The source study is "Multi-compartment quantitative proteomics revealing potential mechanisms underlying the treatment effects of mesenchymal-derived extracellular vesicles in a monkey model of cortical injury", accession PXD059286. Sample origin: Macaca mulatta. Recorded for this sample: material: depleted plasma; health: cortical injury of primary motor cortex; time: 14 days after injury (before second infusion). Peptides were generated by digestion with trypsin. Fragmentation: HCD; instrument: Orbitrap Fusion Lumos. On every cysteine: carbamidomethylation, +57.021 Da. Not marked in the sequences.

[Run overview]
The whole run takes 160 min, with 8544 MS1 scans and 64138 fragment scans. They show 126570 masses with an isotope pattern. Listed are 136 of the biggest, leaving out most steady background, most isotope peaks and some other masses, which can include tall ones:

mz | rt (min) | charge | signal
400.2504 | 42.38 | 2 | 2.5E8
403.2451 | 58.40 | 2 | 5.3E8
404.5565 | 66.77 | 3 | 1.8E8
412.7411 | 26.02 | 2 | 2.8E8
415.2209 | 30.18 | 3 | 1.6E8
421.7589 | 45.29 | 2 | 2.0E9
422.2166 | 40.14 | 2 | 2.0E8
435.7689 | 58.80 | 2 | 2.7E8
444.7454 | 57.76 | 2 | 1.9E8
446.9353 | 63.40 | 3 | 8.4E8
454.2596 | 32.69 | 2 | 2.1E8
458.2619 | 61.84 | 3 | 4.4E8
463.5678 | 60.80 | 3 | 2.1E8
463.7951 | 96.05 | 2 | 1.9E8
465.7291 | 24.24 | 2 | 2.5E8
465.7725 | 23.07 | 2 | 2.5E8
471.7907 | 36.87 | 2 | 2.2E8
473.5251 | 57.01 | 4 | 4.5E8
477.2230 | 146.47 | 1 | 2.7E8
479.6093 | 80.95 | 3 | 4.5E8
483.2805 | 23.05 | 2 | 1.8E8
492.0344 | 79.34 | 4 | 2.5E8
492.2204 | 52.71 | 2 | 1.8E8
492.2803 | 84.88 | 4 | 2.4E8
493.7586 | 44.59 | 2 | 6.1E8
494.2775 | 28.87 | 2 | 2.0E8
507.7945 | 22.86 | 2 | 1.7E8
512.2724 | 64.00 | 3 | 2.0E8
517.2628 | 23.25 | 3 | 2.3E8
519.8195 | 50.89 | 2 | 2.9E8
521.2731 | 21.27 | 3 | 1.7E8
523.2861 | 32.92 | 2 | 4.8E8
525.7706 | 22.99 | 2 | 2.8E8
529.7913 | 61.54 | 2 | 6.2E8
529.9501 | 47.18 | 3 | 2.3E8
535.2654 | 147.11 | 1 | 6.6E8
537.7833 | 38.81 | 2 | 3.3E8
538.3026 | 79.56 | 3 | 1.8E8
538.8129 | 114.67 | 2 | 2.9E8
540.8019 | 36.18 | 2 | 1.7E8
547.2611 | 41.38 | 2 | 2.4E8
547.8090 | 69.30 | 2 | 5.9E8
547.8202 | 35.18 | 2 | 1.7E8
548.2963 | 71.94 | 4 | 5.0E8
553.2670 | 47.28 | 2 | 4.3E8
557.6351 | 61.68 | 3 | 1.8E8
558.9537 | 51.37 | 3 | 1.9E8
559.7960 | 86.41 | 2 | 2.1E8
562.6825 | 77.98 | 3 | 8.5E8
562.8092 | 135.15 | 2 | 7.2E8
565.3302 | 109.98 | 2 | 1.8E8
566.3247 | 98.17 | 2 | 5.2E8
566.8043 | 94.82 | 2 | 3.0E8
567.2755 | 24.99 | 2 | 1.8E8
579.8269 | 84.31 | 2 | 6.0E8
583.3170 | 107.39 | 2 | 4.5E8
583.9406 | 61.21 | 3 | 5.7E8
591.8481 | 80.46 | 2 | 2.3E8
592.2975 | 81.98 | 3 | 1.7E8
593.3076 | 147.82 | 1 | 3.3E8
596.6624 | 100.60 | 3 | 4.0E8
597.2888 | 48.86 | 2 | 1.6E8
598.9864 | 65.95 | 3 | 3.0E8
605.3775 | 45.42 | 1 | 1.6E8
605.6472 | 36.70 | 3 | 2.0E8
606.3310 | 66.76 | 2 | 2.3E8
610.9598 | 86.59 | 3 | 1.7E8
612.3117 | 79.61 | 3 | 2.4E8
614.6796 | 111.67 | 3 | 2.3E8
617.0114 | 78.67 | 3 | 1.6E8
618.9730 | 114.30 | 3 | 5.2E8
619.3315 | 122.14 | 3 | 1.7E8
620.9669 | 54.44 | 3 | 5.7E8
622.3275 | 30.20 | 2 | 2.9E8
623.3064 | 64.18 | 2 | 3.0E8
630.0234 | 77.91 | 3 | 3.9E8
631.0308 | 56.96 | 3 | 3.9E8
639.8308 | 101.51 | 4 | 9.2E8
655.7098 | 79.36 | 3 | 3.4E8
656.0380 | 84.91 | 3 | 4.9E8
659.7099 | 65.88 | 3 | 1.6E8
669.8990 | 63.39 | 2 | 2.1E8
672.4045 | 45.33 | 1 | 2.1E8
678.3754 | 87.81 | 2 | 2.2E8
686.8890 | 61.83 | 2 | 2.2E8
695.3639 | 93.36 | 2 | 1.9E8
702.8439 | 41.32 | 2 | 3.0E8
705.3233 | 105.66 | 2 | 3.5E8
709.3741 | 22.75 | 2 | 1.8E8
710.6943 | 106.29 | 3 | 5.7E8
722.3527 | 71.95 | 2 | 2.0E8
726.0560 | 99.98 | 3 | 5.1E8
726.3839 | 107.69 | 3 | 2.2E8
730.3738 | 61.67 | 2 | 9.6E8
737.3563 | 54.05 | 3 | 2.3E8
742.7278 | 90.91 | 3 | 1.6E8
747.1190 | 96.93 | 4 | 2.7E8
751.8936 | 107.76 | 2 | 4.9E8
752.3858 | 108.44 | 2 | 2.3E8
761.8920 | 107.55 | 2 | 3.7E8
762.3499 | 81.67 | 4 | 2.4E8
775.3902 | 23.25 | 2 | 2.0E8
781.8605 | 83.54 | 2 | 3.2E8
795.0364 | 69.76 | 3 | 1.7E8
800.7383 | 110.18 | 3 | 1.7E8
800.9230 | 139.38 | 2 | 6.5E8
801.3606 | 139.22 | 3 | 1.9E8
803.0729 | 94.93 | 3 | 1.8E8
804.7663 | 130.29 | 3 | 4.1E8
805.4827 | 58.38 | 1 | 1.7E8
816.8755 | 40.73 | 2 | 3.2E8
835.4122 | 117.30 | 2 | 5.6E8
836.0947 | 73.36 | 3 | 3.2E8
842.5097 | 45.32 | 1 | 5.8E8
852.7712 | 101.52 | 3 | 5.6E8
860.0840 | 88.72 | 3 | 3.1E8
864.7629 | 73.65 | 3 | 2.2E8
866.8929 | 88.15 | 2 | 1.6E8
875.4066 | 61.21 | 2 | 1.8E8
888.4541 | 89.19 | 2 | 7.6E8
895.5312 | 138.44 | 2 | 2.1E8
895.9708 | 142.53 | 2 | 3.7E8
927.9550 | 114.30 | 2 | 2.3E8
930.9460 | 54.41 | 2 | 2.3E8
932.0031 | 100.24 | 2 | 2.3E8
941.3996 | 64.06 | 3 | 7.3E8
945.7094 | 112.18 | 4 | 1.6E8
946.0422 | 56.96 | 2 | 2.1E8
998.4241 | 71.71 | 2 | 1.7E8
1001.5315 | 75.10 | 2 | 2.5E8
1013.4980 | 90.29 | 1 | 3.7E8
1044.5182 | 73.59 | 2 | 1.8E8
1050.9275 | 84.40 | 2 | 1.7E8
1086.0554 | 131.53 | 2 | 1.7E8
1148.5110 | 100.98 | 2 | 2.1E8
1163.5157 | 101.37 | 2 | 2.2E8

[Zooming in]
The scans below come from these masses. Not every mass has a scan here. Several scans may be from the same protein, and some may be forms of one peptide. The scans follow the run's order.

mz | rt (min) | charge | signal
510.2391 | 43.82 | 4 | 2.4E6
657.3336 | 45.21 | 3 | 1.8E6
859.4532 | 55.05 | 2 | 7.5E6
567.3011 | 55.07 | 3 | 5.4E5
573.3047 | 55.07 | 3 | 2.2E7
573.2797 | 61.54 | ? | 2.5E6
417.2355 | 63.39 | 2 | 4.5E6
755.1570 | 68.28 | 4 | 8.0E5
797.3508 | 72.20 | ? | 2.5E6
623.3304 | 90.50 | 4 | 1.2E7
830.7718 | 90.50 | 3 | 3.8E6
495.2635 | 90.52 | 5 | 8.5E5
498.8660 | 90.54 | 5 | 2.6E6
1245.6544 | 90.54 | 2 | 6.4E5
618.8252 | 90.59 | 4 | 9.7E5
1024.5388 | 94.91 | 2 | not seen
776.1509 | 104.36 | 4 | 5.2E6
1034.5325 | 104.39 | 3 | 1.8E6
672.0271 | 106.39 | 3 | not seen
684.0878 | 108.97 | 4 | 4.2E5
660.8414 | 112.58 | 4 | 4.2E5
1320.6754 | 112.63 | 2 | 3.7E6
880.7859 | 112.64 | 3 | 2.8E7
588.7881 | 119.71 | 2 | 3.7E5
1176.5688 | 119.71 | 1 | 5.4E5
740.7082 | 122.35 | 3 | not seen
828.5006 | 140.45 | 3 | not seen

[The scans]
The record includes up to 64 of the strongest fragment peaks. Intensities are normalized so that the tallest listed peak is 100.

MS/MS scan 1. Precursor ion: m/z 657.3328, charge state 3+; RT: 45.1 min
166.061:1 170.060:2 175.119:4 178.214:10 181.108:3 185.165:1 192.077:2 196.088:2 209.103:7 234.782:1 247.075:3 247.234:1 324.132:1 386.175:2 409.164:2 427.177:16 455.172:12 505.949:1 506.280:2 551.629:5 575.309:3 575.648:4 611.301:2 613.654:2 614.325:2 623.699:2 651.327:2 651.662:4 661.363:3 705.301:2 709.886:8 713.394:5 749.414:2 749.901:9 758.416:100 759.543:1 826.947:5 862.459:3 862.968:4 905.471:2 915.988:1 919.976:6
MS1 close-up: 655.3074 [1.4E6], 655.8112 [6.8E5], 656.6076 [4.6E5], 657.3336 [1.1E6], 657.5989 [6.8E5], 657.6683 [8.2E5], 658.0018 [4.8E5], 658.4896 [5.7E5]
Leading candidate: MDAHPPRLFACSNKIGR (prob. 0.99)
Source protein: Gelsolin (GSN, F7HP21)
Explained peaks: 175.119 y1; 181.108 int. AH-CO; 209.103 int. AH; 247.075 b2; 324.132 int. DAH; 427.177 a4; 455.172 b4; 551.629 y14^3; 575.309 y15^3; 575.648 y15^3+i; 613.654 y16^3; 651.327 prec-H2O^3; 651.662 prec-NH3^3; 661.363 y11^2; 709.886 y12^2; 749.414 y13-H2O^2; 749.901 y13-NH3^2; 758.416 y13^2; 826.947 y14^2; 862.459 y15^2; 862.968 y15^2+i; 905.471 y8; 919.976 y16^2

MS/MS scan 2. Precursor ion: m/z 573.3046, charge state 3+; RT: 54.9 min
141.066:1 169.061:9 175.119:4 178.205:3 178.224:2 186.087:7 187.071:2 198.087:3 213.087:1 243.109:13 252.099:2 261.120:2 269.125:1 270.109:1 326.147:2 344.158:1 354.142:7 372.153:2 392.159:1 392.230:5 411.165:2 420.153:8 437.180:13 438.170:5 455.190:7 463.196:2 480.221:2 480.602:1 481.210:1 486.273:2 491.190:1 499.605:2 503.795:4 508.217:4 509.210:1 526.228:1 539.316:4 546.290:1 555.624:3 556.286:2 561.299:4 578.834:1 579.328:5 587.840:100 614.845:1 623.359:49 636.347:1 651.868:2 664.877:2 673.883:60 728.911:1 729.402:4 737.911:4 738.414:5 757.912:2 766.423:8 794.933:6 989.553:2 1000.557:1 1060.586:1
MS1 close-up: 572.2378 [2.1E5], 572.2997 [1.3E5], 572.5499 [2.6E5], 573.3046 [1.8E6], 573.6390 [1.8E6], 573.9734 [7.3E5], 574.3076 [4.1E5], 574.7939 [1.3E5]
Leading candidate: EGGQTAPASTRLFQVR (prob. 0.99)
Source protein: Gelsolin (GSN, F7HP21)
Explained peaks: 169.061 b2-H2O; 175.119 y1; 186.087 int. GQ; 187.071 b2; 243.109 int. GGQ; 344.158 a4; 354.142 b4-H2O; 372.153 b4; 455.190 b5-H2O; 503.795 y8^2; 526.228 b6-H2O; 539.316 y9^2; 578.834 y10-H2O^2; 579.328 y10-NH3^2; 587.840 y10^2; 614.845 y11-NH3^2; 623.359 y11^2; 664.877 y12-H2O^2; 673.883 y12^2; 728.911 y13-H2O^2; 729.402 y13-NH3^2; 737.911 y13^2; 738.414 y13^2+i; 757.912 y14-NH3^2; 766.423 y14^2; 794.933 y15^2; 989.553 y8-NH3; 1060.586 y9-NH3

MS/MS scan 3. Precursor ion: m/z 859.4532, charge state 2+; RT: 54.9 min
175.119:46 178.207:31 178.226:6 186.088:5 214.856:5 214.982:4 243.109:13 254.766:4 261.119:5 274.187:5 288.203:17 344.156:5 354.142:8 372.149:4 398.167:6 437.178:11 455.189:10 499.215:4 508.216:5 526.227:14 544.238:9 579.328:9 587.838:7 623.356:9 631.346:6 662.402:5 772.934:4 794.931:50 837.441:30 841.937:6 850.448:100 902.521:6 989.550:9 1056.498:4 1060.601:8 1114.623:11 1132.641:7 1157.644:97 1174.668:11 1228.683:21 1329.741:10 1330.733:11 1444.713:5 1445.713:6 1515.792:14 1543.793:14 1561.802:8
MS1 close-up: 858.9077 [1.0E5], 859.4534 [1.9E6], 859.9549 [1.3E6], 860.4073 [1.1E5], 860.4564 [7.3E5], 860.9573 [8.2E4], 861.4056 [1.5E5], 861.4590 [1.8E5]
The same neutral mass as scan 2, in a different charge state and at about the same time. The peaks in common include scan 2's b4, y1, y10^2, y11^2 and y15^2.
Leading candidate: EGGQTAPASTRLFQVR (prob. 0.90)
Source protein: Gelsolin (GSN, F7HP21)
Explained peaks: 175.119 y1; 186.088 int. GQ; 243.109 int. GGQ; 274.187 y2; 344.156 a4; 354.142 b4-H2O; 372.149 b4; 455.189 b5-H2O; 526.227 b6-H2O; 544.238 b6; 579.328 y10-NH3^2; 587.838 y10^2; 623.356 y11^2; 662.402 y5; 794.931 y15^2; 850.448 prec-H2O^2; 902.521 y7-NH3; 989.550 y8-NH3; 1056.498 b11; 1060.601 y9-NH3; 1157.644 y10-NH3; 1174.668 y10; 1228.683 y11-NH3; 1329.741 y12-NH3; 1330.733 y12-NH3+i; 1444.713 b14; 1445.713 b14+i; 1515.792 a15; 1543.793 b15

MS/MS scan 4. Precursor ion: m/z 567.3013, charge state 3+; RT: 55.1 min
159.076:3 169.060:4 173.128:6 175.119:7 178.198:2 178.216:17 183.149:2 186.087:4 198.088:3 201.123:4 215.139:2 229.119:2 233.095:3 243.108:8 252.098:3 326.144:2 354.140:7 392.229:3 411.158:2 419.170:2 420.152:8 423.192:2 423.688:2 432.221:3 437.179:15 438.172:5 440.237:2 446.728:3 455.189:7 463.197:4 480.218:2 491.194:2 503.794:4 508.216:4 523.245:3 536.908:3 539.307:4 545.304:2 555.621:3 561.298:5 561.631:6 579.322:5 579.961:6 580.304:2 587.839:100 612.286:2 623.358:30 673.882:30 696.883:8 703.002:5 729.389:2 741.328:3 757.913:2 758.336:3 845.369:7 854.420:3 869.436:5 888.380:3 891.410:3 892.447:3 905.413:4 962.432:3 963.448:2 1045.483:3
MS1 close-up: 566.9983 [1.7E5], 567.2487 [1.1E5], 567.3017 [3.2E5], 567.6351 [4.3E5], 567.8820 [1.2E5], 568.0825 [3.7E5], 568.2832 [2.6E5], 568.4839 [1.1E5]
Leading candidate: (-18.01)-EGGQTAPASTRLFQVR (prob. 0.40)
Source protein: Gelsolin (GSN, F7HP21), if the peptide is right
Explained peaks: 159.076 int. AS; 169.060 b2; 175.119 y1; 186.087 int. GQ; 198.088 a3; 243.108 int. GGQ; 326.144 a4; 354.140 b4; 437.179 b5-H2O; 455.189 b5; 503.794 y8^2; 508.216 b6-H2O; 561.298 prec-H2O^3; 561.631 prec-NH3^3; 579.322 y10-NH3^2; 587.839 y10^2; 623.358 y11^2; 673.882 y12^2; 757.913 y14-NH3^2

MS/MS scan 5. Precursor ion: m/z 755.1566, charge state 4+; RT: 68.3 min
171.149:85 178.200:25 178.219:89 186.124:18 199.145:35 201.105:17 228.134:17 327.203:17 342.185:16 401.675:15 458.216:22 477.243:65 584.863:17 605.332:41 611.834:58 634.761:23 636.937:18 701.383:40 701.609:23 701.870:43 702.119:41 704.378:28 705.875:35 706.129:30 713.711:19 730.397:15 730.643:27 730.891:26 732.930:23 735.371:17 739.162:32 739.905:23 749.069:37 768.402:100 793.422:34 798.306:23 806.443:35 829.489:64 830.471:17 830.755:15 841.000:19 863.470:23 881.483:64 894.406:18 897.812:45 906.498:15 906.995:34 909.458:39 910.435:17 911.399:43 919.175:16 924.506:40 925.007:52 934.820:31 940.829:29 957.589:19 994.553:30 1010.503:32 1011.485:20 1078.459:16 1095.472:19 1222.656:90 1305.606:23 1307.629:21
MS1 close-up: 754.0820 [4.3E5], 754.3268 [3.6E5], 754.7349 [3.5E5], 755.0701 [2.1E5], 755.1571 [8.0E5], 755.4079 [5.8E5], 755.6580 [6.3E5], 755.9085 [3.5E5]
Leading candidate: VVQGKEPAHLM(+15.99)SLFGGKPMIIYKGGTSR (prob. 0.90)
Source protein: Gelsolin (GSN, F7HP21)
Explained peaks: 171.149 a2; 199.145 b2; 327.203 b3; 342.185 int. PMI; 477.243 y5; 605.332 y6; 611.834 y11^2; 739.162 prec-CH4SO^4; 768.402 y7; 806.443 y15^2; 863.470 y8-H2O; 881.483 y8; 897.812 y25^3; 906.498 y17^2; 1222.656 y11

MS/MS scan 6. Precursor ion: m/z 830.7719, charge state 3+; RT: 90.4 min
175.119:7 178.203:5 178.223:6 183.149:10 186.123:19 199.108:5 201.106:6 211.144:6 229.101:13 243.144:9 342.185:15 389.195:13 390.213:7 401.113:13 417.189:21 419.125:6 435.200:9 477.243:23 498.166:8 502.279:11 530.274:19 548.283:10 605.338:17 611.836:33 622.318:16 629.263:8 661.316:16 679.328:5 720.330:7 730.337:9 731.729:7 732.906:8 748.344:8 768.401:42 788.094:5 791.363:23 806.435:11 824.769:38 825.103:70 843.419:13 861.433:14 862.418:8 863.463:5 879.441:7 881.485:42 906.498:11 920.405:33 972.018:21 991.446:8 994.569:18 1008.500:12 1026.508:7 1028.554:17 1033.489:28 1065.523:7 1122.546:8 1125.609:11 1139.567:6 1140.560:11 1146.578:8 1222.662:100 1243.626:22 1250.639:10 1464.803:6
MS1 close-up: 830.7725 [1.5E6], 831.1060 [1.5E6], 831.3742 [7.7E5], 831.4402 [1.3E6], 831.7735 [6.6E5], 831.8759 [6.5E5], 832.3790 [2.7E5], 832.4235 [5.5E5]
Relative to scan 5, this peptide measures about 527.30 Da lighter. Shared peaks include that scan's y5, y6, y7, y8, y11, y11^2, y15^2 and y17^2.
Leading candidate: EPAHLMSLFGGKPMIIYKGGTSR (prob. 0.99)
Source protein: Gelsolin (GSN, F7HP21)
Explained peaks: 175.119 y1; 186.123 int. GK; 199.108 a2; 201.106 int. PM-CO; 229.101 int. PM; 243.144 int. GGK; 342.185 int. PMI; 390.213 int. FGGK; 417.189 b4-H2O; 435.200 b4; 477.243 y5; 530.274 b5-H2O; 548.283 b5; 605.338 y6; 611.836 y11^2; 661.316 b6-H2O; 679.328 b6; 731.729 y20^3; 732.906 y14^2; 748.344 b7-H2O; 768.401 y7; 806.435 y15^2; 824.769 prec-H2O^3; 825.103 prec-NH3^3; 861.433 b8-H2O; 879.441 b8; 881.485 y8; 906.498 y17^2; 972.018 y18^2; 994.569 y9; 1008.500 b9-H2O; 1026.508 b9; 1028.554 y19^2; 1065.523 b10-H2O; 1122.546 b11-H2O; 1125.609 y10; 1140.560 b11; 1222.662 y11; 1250.639 b12-H2O; 1464.803 y14

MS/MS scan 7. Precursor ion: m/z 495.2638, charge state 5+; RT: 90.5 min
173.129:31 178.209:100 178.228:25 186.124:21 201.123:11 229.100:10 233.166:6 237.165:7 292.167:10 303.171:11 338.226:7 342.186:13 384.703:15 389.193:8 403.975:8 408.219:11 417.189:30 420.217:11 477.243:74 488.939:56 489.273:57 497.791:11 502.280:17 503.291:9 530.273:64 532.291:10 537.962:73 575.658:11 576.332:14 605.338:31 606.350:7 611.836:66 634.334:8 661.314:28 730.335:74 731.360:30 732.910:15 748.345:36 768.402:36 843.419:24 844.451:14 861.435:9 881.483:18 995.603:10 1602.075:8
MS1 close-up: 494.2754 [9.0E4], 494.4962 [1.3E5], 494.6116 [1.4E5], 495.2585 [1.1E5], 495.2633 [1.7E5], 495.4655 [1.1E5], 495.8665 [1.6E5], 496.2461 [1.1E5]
Compared with scan 6, this peptide measures about 18.01 Da lighter. The peaks in common include that scan's y5, y6, y7, y8, y11^2 and y14^2. Shifted by that mass: that scan's b4 to 417.189, b5 to 530.273, b6 to 661.314, b8 to 861.435.
Leading candidate: (-18.01)-EPAHLMSLFGGKPMIIYKGGTSR (prob. 0.70)
Source protein: Gelsolin (GSN, F7HP21), if the peptide is right
Explained peaks: 173.129 int. SL-CO; 186.124 int. GK; 201.123 int. SL; 229.100 int. PM; 292.167 int. YK; 303.171 y6^2; 342.186 int. PMI; 384.703 y7^2; 389.193 a4; 417.189 b4; 420.217 y4; 477.243 y5; 488.939 y14^3; 489.273 y9-NH3^2; 497.791 y9^2; 502.280 a5; 530.273 b5; 537.962 y15^3; 575.658 y16^3; 605.338 y6; 611.836 y11^2; 661.314 b6; 730.335 b7-H2O; 731.360 b14-NH3^2; 732.910 y14^2; 748.345 b7; 768.402 y7; 843.419 b8-H2O; 844.451 b16-NH3^2; 861.435 b8; 881.483 y8

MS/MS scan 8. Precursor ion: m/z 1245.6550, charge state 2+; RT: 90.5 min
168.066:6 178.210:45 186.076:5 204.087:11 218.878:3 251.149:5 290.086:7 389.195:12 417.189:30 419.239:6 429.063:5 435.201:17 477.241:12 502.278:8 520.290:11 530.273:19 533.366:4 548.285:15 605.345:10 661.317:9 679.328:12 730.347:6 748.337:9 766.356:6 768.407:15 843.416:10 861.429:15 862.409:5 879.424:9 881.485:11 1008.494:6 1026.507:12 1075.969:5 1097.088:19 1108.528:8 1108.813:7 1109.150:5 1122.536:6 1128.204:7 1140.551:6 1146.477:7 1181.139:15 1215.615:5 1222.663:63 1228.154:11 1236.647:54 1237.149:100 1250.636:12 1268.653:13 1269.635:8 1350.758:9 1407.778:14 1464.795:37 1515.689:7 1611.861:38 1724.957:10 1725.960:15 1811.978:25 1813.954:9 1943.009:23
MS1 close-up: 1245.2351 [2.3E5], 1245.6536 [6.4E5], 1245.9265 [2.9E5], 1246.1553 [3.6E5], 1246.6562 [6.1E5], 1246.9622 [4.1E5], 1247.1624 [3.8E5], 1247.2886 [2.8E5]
The same neutral mass as scan 6, at another charge and at about the same time. Recurring here: scan 6's b9, b11, y5, y6, y7, y8, y11 and y14.
Leading candidate: EPAHLMSLFGGKPMIIYKGGTSR (prob. 0.99)
Source protein: Gelsolin (GSN, F7HP21)
Explained peaks: 251.149 int. HL; 417.189 b4-H2O; 419.239 int. PAHL; 435.201 b4; 477.241 y5; 520.290 a5; 530.273 b5-H2O; 548.285 b5; 605.345 y6; 661.317 b6-H2O; 679.328 b6; 748.337 b7-H2O; 766.356 b7; 768.407 y7; 861.429 b8-H2O; 879.424 b8; 881.485 y8; 1008.494 b9-H2O; 1026.507 b9; 1097.088 y20^2; 1122.536 b11-H2O; 1140.551 b11; 1181.139 y22^2; 1222.663 y11; 1236.647 prec-H2O^2; 1237.149 prec-NH3^2; 1250.636 b12-H2O; 1268.653 b12; 1350.758 y12; 1407.778 y13; 1464.795 y14; 1611.861 y15; 1724.957 y16; 1725.960 y16+i; 1811.978 y17; 1943.009 y18

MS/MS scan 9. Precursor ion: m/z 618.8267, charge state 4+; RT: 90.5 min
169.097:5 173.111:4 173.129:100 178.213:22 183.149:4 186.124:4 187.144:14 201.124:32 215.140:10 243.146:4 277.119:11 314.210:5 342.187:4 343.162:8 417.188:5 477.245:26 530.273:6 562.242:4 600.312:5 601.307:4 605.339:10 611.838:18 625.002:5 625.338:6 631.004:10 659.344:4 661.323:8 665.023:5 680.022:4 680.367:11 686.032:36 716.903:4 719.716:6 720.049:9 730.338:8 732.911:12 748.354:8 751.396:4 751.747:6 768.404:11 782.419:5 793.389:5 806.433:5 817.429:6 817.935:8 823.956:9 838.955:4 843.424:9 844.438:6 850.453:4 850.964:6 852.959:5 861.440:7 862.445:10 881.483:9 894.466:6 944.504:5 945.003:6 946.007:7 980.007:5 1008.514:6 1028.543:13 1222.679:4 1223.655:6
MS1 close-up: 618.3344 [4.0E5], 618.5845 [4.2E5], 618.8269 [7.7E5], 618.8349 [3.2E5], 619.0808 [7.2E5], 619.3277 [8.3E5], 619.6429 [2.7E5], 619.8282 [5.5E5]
Leading candidate: (-18.01)-EPAHLMSLFGGKPMIIYKGGTSR (prob. 0.45)
Source protein: Gelsolin (GSN, F7HP21), if the peptide is right
Explained peaks: 243.146 int. GGK; 342.187 int. PMI; 417.188 b4; 477.245 y5; 530.273 b5; 605.339 y6; 611.838 y11^2; 661.323 b6; 686.032 y19^3; 730.338 b7-H2O; 732.911 y14^2; 748.354 b7; 768.404 y7; 806.433 y15^2; 843.424 b8-H2O; 844.438 b16-NH3^2; 852.959 b16^2; 861.440 b8; 881.483 y8; 1008.514 b9; 1028.543 y19^2; 1222.679 y11

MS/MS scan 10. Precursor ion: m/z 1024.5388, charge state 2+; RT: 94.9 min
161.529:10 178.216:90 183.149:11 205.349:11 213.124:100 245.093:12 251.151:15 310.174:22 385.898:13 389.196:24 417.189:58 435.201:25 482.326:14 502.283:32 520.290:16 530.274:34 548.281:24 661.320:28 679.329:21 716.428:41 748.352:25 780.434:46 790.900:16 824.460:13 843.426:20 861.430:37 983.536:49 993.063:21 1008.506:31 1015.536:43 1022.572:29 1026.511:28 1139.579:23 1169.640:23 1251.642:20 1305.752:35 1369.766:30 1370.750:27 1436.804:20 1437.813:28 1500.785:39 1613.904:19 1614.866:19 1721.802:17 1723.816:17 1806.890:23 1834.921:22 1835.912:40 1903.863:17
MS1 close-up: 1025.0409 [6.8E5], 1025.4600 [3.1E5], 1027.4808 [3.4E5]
Relative to scan 6, the neutral mass is about 442.23 Da lighter. Recurring here: scan 6's b4, b5, b6 and b9. Shifted by that mass: that scan's y11 to 780.434 (y6 here), y14 to 1022.572 (y9 here).
Leading candidate: EPAHLMSLFGGKPM(+15.99)IIYK (prob. 0.90)
Source protein: Gelsolin (GSN, F7HP21)
Explained peaks: 251.151 int. HL; 310.174 y2; 417.189 b4-H2O; 435.201 b4; 520.290 a5; 530.274 b5-H2O; 548.281 b5; 661.320 b6-H2O; 679.329 b6; 748.352 b7-H2O; 780.434 y6; 861.430 b8-H2O; 1008.506 b9-H2O; 1015.536 prec-H2O^2; 1022.572 y9; 1026.511 b9; 1169.640 y10; 1251.642 b12-NH3; 1305.752 y12-CH4SO; 1369.766 y12; 1436.804 y13-CH4SO; 1437.813 y13-CH4SO+i; 1500.785 y13; 1613.904 y14

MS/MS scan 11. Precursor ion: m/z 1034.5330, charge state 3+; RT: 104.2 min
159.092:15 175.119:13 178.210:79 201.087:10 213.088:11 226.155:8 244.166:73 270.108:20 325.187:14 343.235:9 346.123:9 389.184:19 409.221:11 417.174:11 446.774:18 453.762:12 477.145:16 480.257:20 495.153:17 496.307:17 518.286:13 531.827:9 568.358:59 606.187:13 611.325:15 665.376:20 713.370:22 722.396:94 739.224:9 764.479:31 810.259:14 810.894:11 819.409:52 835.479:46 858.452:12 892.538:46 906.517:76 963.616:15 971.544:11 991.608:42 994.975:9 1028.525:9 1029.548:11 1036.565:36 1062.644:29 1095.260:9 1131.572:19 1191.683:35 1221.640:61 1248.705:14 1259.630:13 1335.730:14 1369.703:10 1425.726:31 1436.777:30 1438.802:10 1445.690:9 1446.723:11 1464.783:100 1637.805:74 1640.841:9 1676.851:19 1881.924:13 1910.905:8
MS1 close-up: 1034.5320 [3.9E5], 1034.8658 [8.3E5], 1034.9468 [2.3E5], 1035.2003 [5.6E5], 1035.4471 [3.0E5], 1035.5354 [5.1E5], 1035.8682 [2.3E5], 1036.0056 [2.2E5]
Leading candidate: VLRAQPVQVAEGSEPDGFWEALGGKAAYR (prob. 0.99)
Source protein: Gelsolin (GSN, F7HP21)
Explained peaks: 159.092 imm(W); 175.119 y1; 201.087 int. AE; 213.088 int. PD; 270.108 int. PDG; 325.187 int. QPV; 409.221 y3; 446.774 b8^2; 453.762 y9^2; 480.257 y4; 496.307 b9^2; 518.286 y10^2; 531.827 b10^2; 568.358 b5; 611.325 y11^2; 665.376 y6; 713.370 y13^2; 722.396 y7; 764.479 b7; 810.894 y15-NH3^2; 819.409 y15^2; 835.479 y8; 892.538 b8; 906.517 y9; 963.616 a9; 991.608 b9; 1028.525 prec-H2O^3; 1062.644 b10; 1191.683 b11; 1221.640 y11; 1248.705 b12; 1335.730 b13; 1425.726 y13; 1464.783 b14; 1637.805 y15; 1676.851 b16; 1910.905 y18

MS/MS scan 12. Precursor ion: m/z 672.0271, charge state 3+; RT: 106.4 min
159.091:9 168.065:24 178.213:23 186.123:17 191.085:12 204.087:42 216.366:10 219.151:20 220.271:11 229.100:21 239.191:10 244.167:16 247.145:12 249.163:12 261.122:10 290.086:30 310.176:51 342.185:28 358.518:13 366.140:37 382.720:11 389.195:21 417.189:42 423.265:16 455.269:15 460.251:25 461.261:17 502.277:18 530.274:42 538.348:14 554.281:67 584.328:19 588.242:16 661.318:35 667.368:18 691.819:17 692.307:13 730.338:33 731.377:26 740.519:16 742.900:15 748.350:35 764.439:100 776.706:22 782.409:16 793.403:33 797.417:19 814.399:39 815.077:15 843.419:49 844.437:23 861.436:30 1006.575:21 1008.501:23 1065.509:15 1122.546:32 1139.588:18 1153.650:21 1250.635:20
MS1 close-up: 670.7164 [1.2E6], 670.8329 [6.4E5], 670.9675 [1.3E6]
Leading candidate: (-18.01)-EPAHLMSLFGGKPMIIYK (prob. 0.70)
Source protein: Gelsolin (GSN, F7HP21), if the peptide is right
Explained peaks: 186.123 int. GK; 191.085 b2-H2O; 229.100 int. PM; 310.176 y2; 342.185 int. PMI; 382.720 y6^2; 389.195 a4; 417.189 b4; 423.265 y3; 455.269 int. PMII; 502.277 a5; 530.274 b5; 661.318 b6; 730.338 b7-H2O; 742.900 y13^2; 748.350 b7; 764.439 y6; 843.419 b8-H2O; 844.437 b16-NH3^2; 861.436 b8; 1006.575 y9; 1008.501 b9; 1065.509 b10; 1122.546 b11; 1153.650 y10; 1250.635 b12

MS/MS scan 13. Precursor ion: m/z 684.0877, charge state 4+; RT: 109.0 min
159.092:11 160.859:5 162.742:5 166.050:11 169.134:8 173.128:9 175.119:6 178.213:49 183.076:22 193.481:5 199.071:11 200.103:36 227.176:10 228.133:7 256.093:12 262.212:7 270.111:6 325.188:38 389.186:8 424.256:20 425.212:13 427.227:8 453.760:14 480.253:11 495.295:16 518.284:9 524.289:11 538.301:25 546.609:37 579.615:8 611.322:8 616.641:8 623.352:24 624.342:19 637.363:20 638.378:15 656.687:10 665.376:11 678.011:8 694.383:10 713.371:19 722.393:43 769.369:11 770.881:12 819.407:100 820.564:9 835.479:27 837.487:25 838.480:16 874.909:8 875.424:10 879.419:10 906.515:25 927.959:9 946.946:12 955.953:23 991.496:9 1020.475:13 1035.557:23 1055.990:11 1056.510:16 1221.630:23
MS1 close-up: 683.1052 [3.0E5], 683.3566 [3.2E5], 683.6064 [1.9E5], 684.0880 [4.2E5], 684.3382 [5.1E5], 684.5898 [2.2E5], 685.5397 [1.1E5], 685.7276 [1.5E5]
Relative to scan 11, this peptide measures about 368.26 Da lighter. Shared peaks include that scan's y8, y9, y9^2, y10^2, y11, y11^2, y13^2 and y15^2. Shifted by that mass: scan 11's b5 to 200.103 (b2 here), b8 to 524.289 (b5 here), b9 to 623.352 (b6 here), b10 to 694.383 (b7 here).
Leading candidate: AQPVQVAEGSEPDGFWEALGGKAAYR (prob. 0.99)
Source protein: Gelsolin (GSN, F7HP21)
Explained peaks: 159.092 imm(W); 175.119 y1; 183.076 b2-NH3; 200.103 b2; 228.133 int. VQ; 270.111 int. PDG; 325.188 int. QPV; 424.256 int. PVQV; 453.760 y9^2; 480.253 y4; 495.295 int. PVQVA; 518.284 y10^2; 524.289 b5; 546.609 y15^3; 611.322 y11^2; 623.352 b6; 665.376 y6; 694.383 b7; 713.371 y13^2; 722.393 y7; 770.881 y14^2; 819.407 y15^2; 835.479 y8; 875.424 y16-NH3^2; 906.515 y9; 946.946 y18-H2O^2; 955.953 y18^2; 1020.475 y19^2; 1035.557 y10; 1055.990 y20^2; 1221.630 y11

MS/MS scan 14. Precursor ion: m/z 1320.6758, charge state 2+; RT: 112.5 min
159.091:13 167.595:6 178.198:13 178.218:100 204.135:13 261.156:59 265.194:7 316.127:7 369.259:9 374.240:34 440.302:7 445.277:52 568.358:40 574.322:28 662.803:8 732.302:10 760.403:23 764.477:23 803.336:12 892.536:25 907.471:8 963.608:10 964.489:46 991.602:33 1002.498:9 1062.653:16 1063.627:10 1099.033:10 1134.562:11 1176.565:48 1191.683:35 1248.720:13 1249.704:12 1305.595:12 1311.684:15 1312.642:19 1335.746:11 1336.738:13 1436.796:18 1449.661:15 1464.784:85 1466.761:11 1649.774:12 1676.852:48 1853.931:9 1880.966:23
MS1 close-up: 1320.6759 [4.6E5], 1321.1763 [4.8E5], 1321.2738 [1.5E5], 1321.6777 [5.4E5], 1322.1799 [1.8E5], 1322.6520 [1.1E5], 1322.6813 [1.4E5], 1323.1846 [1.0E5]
Against scan 11, the neutral mass is about 461.24 Da lighter. Shared peaks include that scan's b8, b9, b10, b11, b12, b13, b14 and b16. Shifted by that mass: scan 11's y6 to 204.135 (y2 here), y7 to 261.156 (y3 here), y8 to 374.240 (y4 here), y9 to 445.277 (y5 here), y11 to 760.403 (y7 here).
Leading candidate: VLRAQPVQVAEGSEPDGFWEALGGK (prob. 0.99)
Source protein: Gelsolin (GSN, F7HP21)
Explained peaks: 159.091 imm(W); 204.135 y2; 261.156 y3; 316.127 int. WE; 369.259 b3; 374.240 y4; 440.302 b4; 445.277 y5; 568.358 b5; 574.322 y6; 732.302 int. PDGFWE; 760.403 y7; 764.477 b7; 892.536 b8; 907.471 y8; 963.608 a9; 964.489 y9; 991.602 b9; 1062.653 b10; 1176.565 y11; 1191.683 b11; 1248.720 b12; 1305.595 y12; 1311.684 prec-H2O^2; 1335.746 b13; 1336.738 b13+i; 1436.796 a14; 1449.661 y14; 1464.784 b14; 1649.774 y16; 1676.852 b16; 1880.966 b18

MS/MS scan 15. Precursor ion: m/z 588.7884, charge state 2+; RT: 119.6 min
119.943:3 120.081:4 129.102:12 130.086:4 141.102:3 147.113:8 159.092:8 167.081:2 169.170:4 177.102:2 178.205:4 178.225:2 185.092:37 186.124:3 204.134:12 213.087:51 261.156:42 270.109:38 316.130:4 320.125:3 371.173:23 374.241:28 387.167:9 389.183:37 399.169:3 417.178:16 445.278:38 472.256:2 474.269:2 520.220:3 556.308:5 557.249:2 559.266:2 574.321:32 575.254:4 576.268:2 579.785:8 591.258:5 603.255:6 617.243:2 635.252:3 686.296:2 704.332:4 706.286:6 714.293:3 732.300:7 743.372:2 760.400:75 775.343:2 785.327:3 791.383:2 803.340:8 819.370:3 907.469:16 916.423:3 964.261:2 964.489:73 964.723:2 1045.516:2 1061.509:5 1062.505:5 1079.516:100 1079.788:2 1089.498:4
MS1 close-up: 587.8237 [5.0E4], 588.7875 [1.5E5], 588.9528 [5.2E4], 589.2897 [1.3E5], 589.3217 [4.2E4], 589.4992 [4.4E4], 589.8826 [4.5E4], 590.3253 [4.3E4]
Against scan 14, this peptide measures about 1463.77 Da lighter. Recurring here: that scan's y2, y3, y4, y5, y6, y7, y8 and y9.
Leading candidate: PDGFWEALGGK (prob. 0.99)
Source protein: Gelsolin (GSN, F7HP21)
Explained peaks: 120.081 imm(F); 129.102 y1-H2O; 130.086 y1-NH3; 147.113 y1; 159.092 imm(W); 185.092 a2; 186.124 y2-H2O; 204.134 y2; 213.087 b2; 261.156 y3; 270.109 b3; 316.130 int. WE; 320.125 int. DGF; 374.241 y4; 387.167 int. WEA; 389.183 a4; 399.169 b4-H2O; 417.178 b4; 445.278 y5; 520.220 int. GFWE; 556.308 y6-H2O; 574.321 y6; 579.785 prec-H2O^2; 603.255 b5; 714.293 b6-H2O; 732.300 b6; 743.372 y7-NH3; 760.400 y7; 775.343 a7; 785.327 b7-H2O; 803.340 b7; 907.469 y8; 916.423 b8; 964.489 y9; 1061.509 y10-H2O; 1062.505 y10-H2O+i; 1079.516 y10

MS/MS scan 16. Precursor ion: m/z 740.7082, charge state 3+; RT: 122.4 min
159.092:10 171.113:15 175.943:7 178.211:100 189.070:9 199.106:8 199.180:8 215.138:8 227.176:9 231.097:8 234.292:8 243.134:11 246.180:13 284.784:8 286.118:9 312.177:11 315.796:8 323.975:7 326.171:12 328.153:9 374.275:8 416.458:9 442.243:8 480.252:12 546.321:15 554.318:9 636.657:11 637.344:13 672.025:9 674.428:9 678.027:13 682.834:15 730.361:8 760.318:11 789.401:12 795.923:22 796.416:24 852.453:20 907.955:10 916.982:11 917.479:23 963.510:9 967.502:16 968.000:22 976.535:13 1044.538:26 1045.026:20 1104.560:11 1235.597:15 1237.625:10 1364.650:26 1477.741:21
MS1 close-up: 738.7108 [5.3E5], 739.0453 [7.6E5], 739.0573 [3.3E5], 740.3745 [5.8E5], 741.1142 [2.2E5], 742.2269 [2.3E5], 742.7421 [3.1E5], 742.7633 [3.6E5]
Leading candidate: unidentified

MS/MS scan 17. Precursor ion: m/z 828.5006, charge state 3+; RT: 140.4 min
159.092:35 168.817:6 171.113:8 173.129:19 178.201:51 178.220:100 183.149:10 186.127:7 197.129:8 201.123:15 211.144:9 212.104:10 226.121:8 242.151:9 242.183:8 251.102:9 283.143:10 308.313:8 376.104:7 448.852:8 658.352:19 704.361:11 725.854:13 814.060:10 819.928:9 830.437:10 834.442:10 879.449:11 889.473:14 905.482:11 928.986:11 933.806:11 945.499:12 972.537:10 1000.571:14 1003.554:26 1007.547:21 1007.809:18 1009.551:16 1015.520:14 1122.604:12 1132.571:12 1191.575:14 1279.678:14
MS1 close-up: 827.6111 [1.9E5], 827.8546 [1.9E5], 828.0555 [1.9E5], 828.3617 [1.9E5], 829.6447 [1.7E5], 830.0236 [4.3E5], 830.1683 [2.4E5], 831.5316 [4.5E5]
Leading candidate: unassigned

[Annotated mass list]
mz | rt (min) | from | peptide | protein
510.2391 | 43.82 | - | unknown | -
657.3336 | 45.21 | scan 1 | MDAHPPRLFACSNKIGR | GSN
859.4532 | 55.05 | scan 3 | EGGQTAPASTRLFQVR | GSN
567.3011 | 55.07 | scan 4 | (-18.01)-EGGQTAPASTRLFQVR (only a guess) | GSN, if the peptide is right
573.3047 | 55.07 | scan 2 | EGGQTAPASTRLFQVR | GSN
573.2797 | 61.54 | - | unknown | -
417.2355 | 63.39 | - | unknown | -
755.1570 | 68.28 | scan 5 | VVQGKEPAHLM(+15.99)SLFGGKPMIIYKGGTSR | GSN
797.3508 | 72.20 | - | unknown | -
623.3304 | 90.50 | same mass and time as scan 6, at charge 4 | EPAHLMSLFGGKPMIIYKGGTSR | GSN
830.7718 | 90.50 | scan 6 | EPAHLMSLFGGKPMIIYKGGTSR | GSN
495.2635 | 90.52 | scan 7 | (-18.01)-EPAHLMSLFGGKPMIIYKGGTSR (uncertain) | GSN, if the peptide is right
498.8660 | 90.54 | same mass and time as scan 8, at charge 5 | EPAHLMSLFGGKPMIIYKGGTSR | GSN
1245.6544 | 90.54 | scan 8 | EPAHLMSLFGGKPMIIYKGGTSR | GSN
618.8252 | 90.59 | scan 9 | (-18.01)-EPAHLMSLFGGKPMIIYKGGTSR (only a guess) | GSN, if the peptide is right
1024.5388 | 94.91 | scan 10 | EPAHLMSLFGGKPM(+15.99)IIYK | GSN
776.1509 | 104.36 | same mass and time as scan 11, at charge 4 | VLRAQPVQVAEGSEPDGFWEALGGKAAYR | GSN
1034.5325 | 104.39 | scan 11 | VLRAQPVQVAEGSEPDGFWEALGGKAAYR | GSN
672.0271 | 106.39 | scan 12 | (-18.01)-EPAHLMSLFGGKPMIIYK (uncertain) | GSN, if the peptide is right
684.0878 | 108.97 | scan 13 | AQPVQVAEGSEPDGFWEALGGKAAYR | GSN
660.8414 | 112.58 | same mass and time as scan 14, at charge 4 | VLRAQPVQVAEGSEPDGFWEALGGK | GSN
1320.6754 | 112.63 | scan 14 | VLRAQPVQVAEGSEPDGFWEALGGK | GSN
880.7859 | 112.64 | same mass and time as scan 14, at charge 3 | VLRAQPVQVAEGSEPDGFWEALGGK | GSN
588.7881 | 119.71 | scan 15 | PDGFWEALGGK | GSN
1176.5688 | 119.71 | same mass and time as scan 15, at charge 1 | PDGFWEALGGK | GSN
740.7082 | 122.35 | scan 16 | unknown | -
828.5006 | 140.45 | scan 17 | unknown | -

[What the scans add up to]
- Scans 1, 2, 3, 5, 6, 8, 10, 11, 13, 14 and 15: 9 peptides of Gelsolin (GSN, F7HP21). These scans cover residues 553-596, 651-679 and 689-705 of its 809 residues. Scans 4, 7, 9 and 12 may belong here too.